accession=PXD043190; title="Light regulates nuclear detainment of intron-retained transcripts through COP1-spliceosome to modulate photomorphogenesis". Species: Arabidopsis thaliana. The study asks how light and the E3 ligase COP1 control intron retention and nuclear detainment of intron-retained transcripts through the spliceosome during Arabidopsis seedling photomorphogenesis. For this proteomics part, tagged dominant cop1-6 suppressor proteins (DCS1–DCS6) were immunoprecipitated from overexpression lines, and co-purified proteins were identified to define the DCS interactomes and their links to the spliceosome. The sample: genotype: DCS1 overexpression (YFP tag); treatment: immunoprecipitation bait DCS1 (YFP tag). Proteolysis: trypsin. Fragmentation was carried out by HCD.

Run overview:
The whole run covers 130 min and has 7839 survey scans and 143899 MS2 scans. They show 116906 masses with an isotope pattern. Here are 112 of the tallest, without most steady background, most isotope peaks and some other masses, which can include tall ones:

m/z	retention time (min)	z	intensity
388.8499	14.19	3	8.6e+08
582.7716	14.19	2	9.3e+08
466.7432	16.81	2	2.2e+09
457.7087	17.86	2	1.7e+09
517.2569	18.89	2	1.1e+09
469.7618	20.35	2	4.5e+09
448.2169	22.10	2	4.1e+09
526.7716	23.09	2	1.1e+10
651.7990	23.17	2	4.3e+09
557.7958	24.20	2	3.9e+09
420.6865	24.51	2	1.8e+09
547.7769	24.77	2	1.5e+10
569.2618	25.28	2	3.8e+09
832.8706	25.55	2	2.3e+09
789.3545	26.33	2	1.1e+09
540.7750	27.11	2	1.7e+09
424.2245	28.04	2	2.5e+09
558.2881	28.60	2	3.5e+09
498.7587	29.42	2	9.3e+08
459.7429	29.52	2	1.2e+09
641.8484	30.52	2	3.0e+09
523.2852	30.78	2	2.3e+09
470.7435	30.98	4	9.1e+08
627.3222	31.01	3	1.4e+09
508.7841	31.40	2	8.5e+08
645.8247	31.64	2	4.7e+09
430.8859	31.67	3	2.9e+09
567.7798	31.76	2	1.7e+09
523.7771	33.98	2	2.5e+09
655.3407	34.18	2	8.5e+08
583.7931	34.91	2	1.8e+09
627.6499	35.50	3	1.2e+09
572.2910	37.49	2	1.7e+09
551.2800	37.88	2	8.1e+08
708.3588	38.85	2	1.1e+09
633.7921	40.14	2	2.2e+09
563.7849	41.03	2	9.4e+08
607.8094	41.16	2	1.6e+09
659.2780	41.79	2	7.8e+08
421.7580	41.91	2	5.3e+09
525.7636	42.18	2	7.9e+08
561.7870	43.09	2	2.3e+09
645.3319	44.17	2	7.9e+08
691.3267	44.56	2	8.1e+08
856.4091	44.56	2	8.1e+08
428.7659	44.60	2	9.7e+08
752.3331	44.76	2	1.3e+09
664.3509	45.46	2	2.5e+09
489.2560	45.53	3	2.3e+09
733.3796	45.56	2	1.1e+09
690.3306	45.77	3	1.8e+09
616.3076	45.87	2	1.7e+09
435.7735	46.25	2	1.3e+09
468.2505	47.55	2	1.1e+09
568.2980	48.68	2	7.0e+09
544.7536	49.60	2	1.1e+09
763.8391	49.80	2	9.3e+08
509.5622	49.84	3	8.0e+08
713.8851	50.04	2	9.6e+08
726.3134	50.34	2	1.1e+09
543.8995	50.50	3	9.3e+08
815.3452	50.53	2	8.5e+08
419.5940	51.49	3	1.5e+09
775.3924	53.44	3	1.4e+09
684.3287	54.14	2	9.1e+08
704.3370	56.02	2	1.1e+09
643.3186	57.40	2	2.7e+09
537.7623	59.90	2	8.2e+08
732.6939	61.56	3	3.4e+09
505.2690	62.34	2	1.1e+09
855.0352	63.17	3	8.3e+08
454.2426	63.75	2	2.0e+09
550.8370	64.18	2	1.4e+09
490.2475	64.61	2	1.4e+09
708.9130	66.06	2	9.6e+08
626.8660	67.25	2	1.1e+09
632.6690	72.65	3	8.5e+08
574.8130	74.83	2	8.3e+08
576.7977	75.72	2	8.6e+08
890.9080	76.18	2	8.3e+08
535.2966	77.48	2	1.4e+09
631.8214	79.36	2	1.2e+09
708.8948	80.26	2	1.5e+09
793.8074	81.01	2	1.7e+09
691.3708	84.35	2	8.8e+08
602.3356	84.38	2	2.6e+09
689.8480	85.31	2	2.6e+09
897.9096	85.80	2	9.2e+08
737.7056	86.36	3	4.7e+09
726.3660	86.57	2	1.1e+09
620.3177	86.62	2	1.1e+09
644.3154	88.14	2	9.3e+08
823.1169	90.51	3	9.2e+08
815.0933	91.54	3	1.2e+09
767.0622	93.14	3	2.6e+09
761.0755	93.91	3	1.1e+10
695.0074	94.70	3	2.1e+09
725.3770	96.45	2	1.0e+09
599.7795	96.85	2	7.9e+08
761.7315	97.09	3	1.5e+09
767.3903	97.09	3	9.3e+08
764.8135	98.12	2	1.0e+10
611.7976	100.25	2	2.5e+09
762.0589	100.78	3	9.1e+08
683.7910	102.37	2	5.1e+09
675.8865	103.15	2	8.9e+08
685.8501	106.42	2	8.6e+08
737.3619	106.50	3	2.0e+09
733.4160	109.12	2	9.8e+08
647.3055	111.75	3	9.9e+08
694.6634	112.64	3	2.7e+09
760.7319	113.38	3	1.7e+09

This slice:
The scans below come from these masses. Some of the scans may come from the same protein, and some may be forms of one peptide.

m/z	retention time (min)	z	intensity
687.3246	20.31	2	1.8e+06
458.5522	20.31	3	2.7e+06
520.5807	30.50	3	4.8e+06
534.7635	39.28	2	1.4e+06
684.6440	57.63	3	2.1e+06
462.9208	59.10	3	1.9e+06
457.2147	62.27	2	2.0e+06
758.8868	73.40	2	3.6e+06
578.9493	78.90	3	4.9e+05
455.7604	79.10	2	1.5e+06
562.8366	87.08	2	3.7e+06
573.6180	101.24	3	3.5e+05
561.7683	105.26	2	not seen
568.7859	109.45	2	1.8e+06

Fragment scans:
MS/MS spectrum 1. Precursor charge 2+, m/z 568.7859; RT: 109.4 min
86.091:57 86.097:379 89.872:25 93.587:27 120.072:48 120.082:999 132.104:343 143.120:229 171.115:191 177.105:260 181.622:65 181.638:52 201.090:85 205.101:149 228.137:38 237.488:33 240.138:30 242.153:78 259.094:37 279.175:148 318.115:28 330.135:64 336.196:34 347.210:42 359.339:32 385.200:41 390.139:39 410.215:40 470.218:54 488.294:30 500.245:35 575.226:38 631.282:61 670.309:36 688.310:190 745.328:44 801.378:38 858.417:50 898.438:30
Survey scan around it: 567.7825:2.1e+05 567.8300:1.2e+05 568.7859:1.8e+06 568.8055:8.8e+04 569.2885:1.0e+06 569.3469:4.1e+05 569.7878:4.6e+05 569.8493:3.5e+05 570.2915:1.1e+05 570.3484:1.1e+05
Annotation:
120.08,Imm-F
86.10,Imm-L/I
132.10,y1
177.11,int(GF-28)
143.12,a2
171.12,b2
688.31,b7
205.10,int(GF)
279.18,y2
201.09,int(AE)
242.15,b3
330.14,int(AEE)
631.28,b6
858.42,b9
390.14,int(EEM)
801.38,b8
228.14,int(GIG)
259.09,int(EE)
500.25,b5
336.20,y3
318.12,int(EMG)
Leading candidate: AVAEEMGIGFL
Probability: 0.99
From: Glutamate--cysteine ligase, chloroplastic (GSH1, P46309)

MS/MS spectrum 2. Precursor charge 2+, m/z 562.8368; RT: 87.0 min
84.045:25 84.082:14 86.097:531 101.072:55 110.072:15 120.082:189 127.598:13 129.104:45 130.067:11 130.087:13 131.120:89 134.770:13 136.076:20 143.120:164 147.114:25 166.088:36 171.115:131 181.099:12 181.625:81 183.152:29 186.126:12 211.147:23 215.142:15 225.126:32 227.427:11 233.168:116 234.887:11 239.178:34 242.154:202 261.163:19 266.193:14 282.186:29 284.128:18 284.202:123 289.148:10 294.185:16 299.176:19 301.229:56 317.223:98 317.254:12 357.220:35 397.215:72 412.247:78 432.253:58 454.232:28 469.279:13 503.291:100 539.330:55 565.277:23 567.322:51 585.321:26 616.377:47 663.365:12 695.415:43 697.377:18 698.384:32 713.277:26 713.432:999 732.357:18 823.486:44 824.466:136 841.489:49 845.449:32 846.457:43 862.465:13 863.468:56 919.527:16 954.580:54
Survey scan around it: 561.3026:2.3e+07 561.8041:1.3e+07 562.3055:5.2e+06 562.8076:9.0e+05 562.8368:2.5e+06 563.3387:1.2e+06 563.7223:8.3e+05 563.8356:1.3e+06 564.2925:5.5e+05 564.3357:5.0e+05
Annotation:
713.43,y7
86.10,Imm-L/I
242.15,int(LQ)
143.12,a2
824.47,y8-17
171.12,b2
284.20,b3
503.29,y5
317.22,y3
412.25,y8-18(2+)
397.22,int(PLAD)
432.25,y4
101.07,Imm-Q
954.58,y9
567.32,int(PLADGL)
841.49,y8
616.38,y6
129.10,y1-18
823.49,y8-18
695.42,y7-18
357.22,y7(2+)
183.15,int(PL-28)
282.19,int(PLA)
147.11,y1
84.05,Imm-Q-17
211.15,int(PL)
84.08,Imm-K-17
266.19,b3-18
130.09,y1-17
469.28,y9-17(2+)
Leading candidate: GLLQPLADGLK
Probability: 0.99
From: NADH-ubiquinone oxidoreductase chain 1 (ND1, P92558)

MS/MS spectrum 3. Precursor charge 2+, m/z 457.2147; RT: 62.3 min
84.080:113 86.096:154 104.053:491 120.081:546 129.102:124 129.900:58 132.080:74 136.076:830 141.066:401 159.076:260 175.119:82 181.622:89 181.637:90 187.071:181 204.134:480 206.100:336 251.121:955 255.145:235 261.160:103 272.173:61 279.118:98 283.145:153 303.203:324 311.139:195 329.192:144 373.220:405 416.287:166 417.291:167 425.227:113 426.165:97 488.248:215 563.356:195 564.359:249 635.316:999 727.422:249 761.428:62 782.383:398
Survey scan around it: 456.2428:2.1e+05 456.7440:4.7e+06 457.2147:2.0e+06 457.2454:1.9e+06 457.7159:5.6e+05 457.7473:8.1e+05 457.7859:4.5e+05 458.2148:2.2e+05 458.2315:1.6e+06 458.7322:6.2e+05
Annotation:
635.32,y5
251.12,a2
120.08,Imm-F
104.05,Imm-M
373.22,y3
782.38,y6
255.15,y2-17
488.25,y4
279.12,b2
175.12,y1
272.17,y2
Leading candidate: MFFDTPR
Probability: 0.99
From: NADH-ubiquinone oxidoreductase chain 2 (ND2, O05000)

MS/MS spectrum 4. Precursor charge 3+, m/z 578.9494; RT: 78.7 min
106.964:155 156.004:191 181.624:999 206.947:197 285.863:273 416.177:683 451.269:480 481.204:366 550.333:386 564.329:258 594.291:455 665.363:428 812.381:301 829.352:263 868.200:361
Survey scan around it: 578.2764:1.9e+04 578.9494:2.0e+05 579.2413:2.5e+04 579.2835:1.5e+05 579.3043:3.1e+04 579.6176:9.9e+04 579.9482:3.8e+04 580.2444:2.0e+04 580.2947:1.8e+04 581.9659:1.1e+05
Annotation:
451.27,y3
594.29,b5
665.36,y5
550.33,y4
481.20,b4
812.38,y6
Leading candidate: IDHDILSEM(ox)DVLYR
Probability: 0.90
From: Sterol 14-demethylase (CYP51G1, Q9SAA9)

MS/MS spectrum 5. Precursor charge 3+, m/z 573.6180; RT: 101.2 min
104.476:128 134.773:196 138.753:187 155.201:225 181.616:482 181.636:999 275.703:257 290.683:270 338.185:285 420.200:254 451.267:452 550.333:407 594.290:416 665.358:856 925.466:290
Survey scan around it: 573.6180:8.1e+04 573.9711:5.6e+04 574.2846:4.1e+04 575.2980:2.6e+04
Against scan 4, the neutral mass is about 15.99 Da lighter. Recurring here: that scan's b5, y3, y4 and y5.
Annotation:
665.36,y5
451.27,y3
594.29,b5
550.33,y4
338.19,y2
Leading candidate: IDHDILSEMDVLYR
Probability: 0.90
From: Sterol 14-demethylase (CYP51G1, Q9SAA9)

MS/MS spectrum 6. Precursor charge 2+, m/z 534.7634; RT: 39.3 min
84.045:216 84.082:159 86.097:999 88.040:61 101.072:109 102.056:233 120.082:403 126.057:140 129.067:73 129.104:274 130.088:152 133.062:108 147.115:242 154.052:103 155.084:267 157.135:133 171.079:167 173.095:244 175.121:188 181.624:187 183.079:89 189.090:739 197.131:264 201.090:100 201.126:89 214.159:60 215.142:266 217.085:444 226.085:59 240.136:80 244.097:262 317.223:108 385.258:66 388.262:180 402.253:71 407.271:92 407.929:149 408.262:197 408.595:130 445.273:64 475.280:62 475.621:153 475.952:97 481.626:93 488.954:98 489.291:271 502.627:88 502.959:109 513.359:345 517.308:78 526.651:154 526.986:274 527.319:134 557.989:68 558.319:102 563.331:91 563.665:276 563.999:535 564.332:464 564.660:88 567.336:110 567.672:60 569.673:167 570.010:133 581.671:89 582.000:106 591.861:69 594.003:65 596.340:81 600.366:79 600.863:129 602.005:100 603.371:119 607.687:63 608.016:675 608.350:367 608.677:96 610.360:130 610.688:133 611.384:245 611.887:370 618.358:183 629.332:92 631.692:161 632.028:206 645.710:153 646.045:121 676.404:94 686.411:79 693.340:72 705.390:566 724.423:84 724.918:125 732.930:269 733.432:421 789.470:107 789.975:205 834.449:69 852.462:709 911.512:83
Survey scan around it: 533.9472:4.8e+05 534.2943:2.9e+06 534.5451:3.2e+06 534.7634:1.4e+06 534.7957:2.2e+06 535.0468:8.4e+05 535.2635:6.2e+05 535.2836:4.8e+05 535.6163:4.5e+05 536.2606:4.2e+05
Annotation:
86.10,Imm-L/I
189.09,a2
852.46,y8
705.39,y7
217.09,b2
120.08,Imm-F
129.10,y1-18
147.12,y1
102.06,Imm-E
84.05,Imm-E-18
618.36,y6
388.26,y4
84.08,Imm-K-17
130.09,y1-17
317.22,y3
517.31,y5
834.45,y8-18
Leading candidate: SEFSTEAGLK
Probability: 0.99
From: NADH-ubiquinone oxidoreductase chain 2 (ND2, O05000)

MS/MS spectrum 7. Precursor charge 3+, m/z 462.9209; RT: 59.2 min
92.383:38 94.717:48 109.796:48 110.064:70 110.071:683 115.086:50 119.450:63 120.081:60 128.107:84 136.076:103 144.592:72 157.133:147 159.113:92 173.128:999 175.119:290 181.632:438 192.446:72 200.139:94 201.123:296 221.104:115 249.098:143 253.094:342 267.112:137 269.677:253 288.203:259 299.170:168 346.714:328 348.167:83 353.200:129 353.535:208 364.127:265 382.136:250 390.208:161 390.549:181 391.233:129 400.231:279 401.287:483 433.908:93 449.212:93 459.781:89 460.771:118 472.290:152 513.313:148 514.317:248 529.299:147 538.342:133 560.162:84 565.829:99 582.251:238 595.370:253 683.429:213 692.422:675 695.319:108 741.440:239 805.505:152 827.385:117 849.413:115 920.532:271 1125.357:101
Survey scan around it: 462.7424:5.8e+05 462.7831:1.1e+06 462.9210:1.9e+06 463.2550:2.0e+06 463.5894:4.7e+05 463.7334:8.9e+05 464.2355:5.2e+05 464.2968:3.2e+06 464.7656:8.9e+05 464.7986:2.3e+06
Annotation:
173.13,a2
110.07,Imm-H
692.42,y6
401.29,y3
253.09,int(HD)
346.71,y6(2+)
201.12,b2
175.12,y1
920.53,y8
364.13,int(EHD-18)
288.20,y2
269.68,y4(2+)
595.37,y5
382.14,int(EHD)
582.25,b5
805.51,y7
529.30,y9(2+)
538.34,y4
353.20,y9(3+)
460.77,y8(2+)
849.41,b8
449.21,b4-18
433.91,y11(3+)
Leading candidate: SLEHDLPGHLLR
Probability: 0.99
From: Phospholipase D alpha 1 (PLDALPHA1, Q38882) (or a close relative)

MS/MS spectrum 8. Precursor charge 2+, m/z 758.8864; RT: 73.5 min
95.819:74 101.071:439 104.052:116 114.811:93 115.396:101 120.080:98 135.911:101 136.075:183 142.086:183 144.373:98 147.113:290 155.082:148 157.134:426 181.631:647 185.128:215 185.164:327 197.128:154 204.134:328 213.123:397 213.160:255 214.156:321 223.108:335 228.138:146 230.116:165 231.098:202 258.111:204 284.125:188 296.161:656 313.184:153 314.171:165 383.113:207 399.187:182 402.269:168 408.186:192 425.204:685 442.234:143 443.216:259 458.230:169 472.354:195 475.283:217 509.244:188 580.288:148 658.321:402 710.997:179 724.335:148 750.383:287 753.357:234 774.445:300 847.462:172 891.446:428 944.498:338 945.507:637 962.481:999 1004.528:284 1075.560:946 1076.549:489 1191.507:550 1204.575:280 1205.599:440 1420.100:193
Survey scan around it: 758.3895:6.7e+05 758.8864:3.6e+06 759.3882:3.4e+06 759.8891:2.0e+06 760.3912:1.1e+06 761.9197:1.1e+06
Annotation:
1075.56,y10
425.20,b4-17
296.16,b3-17
101.07,Imm-Q
157.13,a2
658.32,y12-17(2+)
944.50,y9
147.11,y1
750.38,precursor-17(2+)
1204.58,y11
185.13,b2
472.35,y4
313.18,b3
442.23,b4
104.05,Imm-M
Leading candidate: ALQEMGNGEDLLVK
Probability: 0.90
From: Uncharacterized protein (C24_LOCUS1658, A0A5S9UQ30)

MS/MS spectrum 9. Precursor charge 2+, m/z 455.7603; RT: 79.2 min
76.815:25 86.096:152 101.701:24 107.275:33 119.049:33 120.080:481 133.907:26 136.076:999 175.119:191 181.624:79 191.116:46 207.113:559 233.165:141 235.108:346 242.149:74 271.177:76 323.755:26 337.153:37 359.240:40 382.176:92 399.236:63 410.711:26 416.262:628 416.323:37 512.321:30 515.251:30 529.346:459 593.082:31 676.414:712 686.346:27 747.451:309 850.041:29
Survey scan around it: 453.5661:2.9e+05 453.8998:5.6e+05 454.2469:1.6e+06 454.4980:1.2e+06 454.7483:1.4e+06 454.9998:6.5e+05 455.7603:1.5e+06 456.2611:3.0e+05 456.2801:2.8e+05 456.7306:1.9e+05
Annotation:
136.08,Imm-Y
676.41,y6
416.26,y4
207.11,a2
120.08,Imm-F
529.35,y5
235.11,b2
747.45,y7
175.12,y1
86.10,Imm-L/I
382.18,b3
271.18,y2-17
242.15,int(LGA)
399.24,y4-17
359.24,y3
512.32,y5-17
Leading candidate: YAFLGALR
Probability: 0.99
From: NADH-ubiquinone oxidoreductase chain 1 (ND1, P92558)

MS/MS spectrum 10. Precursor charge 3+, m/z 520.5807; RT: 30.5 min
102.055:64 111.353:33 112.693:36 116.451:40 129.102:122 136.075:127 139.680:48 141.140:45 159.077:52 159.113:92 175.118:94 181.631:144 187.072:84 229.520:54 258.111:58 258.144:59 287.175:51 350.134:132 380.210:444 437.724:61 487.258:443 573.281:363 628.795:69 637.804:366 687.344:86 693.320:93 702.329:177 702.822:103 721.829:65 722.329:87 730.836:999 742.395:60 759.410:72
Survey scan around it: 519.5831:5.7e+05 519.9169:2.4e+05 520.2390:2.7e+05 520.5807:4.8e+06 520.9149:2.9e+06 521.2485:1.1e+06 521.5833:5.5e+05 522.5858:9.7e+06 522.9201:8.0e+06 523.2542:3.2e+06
Annotation:
730.84,y13(2+)
380.21,y6(2+)
487.26,y8(2+)
637.80,y11(2+)
573.28,y10(2+)
702.33,y12(2+)
129.10,a2
175.12,y1
693.32,b13(2+)
722.33,y13-17(2+)
187.07,int(GE)
759.41,y6
628.80,y11-18(2+)
721.83,y13-18(2+)
102.06,Imm-E
437.72,y7(2+)
742.40,y6-17
258.14,a3
159.08,int(GE-28)
287.18,y4(2+)
Leading candidate: VGEEGDVDGEEIRR
Probability: 0.99
From: UDP-glycosyltransferase 75C1 (UGT75C1, Q0WW21)

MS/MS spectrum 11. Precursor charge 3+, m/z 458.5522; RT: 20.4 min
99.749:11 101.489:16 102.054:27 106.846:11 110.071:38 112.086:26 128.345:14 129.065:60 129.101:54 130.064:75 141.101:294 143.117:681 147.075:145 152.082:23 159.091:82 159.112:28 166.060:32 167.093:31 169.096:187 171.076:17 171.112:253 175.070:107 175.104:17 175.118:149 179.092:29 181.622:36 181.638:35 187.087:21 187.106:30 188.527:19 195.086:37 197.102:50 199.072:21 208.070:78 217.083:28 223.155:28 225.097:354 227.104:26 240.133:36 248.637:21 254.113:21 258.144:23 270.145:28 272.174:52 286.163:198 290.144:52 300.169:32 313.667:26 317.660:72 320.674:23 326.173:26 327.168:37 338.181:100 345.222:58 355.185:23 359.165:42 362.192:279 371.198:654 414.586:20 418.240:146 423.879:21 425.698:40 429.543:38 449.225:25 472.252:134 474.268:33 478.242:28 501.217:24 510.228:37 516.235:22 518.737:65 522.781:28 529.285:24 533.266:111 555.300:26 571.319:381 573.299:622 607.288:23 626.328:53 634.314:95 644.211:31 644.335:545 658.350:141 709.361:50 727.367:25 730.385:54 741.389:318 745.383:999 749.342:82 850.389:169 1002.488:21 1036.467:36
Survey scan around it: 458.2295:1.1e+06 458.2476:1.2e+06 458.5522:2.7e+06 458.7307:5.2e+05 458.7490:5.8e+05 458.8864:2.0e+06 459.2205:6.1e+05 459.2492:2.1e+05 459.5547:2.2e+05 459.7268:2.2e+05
Annotation:
225.10,b2
850.39,y7
175.12,y1
418.24,y3
533.27,y4
338.18,b3
634.31,y5
749.34,y6
159.09,Imm-W
317.66,y5(2+)
518.74,y8(2+)
290.14,y2
197.10,a2
425.70,y7(2+)
110.07,Imm-H
429.54,y10(3+)
510.23,y8-17(2+)
1036.47,y8
112.09,Imm-R-17
516.24,y4-17
Leading candidate: SHIWTDTDKDR
Probability: 0.99
From: Glutamate--cysteine ligase, chloroplastic (GSH1, P46309)

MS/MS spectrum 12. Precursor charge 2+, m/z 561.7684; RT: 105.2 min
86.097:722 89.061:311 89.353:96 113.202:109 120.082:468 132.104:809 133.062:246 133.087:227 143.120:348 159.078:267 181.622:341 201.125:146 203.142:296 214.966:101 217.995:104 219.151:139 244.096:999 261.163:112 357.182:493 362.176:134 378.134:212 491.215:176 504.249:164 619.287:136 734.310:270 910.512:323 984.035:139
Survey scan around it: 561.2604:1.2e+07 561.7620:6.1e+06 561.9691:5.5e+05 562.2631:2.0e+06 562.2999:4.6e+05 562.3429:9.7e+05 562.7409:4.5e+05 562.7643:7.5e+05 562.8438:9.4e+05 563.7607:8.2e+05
Annotation:
244.10,b2
132.10,y1
86.10,Imm-L/I
357.18,b3
120.08,Imm-F
203.14,y2
734.31,b6
159.08,int(SA)
378.13,int(FDD)
504.25,b4
619.29,b5
261.16,int(LF)
Leading candidate: DQLFDDVSAL
Probability: 0.99
From: Sterol 14-demethylase (CYP51G1, Q9SAA9)

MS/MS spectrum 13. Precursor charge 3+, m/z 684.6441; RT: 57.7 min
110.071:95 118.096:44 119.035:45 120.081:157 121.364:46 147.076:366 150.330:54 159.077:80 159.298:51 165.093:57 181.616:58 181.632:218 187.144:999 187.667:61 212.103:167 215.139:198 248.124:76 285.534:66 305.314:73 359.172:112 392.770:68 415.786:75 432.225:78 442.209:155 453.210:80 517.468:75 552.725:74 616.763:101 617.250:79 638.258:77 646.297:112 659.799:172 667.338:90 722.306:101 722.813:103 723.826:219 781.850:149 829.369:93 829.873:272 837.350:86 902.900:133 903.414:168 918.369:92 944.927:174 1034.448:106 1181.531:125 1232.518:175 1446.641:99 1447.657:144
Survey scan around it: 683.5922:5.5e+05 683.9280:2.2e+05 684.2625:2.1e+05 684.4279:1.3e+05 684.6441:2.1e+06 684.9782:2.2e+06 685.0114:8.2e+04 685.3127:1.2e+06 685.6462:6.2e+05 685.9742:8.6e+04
Annotation:
187.14,a2
147.08,y2
723.83,b12(2+)
215.14,b2
944.93,b16-17(2+)
659.80,b11(2+)
212.10,int(PN)
120.08,Imm-F
1447.66,b12 iso1
902.90,b15(2+)
1181.53,b10
359.17,int(PNF)
1034.45,b9
1446.64,b12
110.07,Imm-H
829.37,b14(2+)
667.34,b6
159.08,int(TG)
453.21,int(DTVH)
248.12,y3
Leading candidate: TLDTVHHDDFHQPNFTGA
Probability: 0.99
From: Phospholipase D alpha 1 (PLDALPHA1, Q38882)

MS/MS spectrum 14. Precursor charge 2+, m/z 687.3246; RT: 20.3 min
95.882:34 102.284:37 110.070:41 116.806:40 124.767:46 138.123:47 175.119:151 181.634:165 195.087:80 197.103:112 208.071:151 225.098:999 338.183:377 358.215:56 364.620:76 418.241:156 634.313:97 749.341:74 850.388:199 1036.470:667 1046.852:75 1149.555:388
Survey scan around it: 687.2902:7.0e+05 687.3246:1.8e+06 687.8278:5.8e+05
Same neutral mass as scan 11, in a different charge state and at about the same time. Shared peaks include scan 11's b2, b3, y1, y3, y5, y6, y7 and y8.
Annotation:
225.10,b2
1036.47,y8
1149.56,y9
338.18,b3
850.39,y7
418.24,y3
175.12,y1
197.10,a2
634.31,y5
749.34,y6
110.07,Imm-H
Leading candidate: SHIWTDTDKDR
Probability: 0.99
From: Glutamate--cysteine ligase, chloroplastic (GSH1, P46309)

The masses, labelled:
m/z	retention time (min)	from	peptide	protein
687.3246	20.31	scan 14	SHIWTDTDKDR	GSH1
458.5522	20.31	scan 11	SHIWTDTDKDR	GSH1
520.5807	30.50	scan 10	VGEEGDVDGEEIRR	UGT75C1
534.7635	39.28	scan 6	SEFSTEAGLK	ND2
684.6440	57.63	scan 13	TLDTVHHDDFHQPNFTGA	PLDALPHA1
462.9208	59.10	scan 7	SLEHDLPGHLLR	PLDALPHA1 (or a close relative)
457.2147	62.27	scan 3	MFFDTPR	ND2
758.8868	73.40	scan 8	ALQEMGNGEDLLVK	Uncharacterized protein (A0A5S9UQ30)
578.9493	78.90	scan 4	IDHDILSEM(ox)DVLYR	CYP51G1
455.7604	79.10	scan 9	YAFLGALR	ND1
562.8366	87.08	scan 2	GLLQPLADGLK	ND1
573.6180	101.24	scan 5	IDHDILSEMDVLYR	CYP51G1
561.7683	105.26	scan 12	DQLFDDVSAL	CYP51G1
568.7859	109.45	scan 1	AVAEEMGIGFL	GSH1

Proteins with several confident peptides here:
- Scans 1, 11 and 14: 2 peptides of Glutamate--cysteine ligase, chloroplastic (GSH1, P46309). These scans cover residues 198-208 and 301-311 of its 522 residues.
- Scans 2 and 9: 2 peptides of NADH-ubiquinone oxidoreductase chain 1 (ND1, P92558). These scans cover residues 47-57 and 132-139 of its 325 residues.
- Scans 3 and 6: 2 peptides of NADH-ubiquinone oxidoreductase chain 2 (ND2, O05000). These scans cover residues 169-178 and 447-453 of its 499 residues.
- Scans 4, 5 and 12: 2 peptides of Sterol 14-demethylase (CYP51G1, Q9SAA9). These scans cover residues 195-204 and 329-342 of its 488 residues.
- Scans 7 and 13: 2 peptides of Phospholipase D alpha 1 (PLDALPHA1, Q38882). These scans cover residues 377-394 and 758-769 of its 810 residues. 1 of the peptides could also come from a close relative.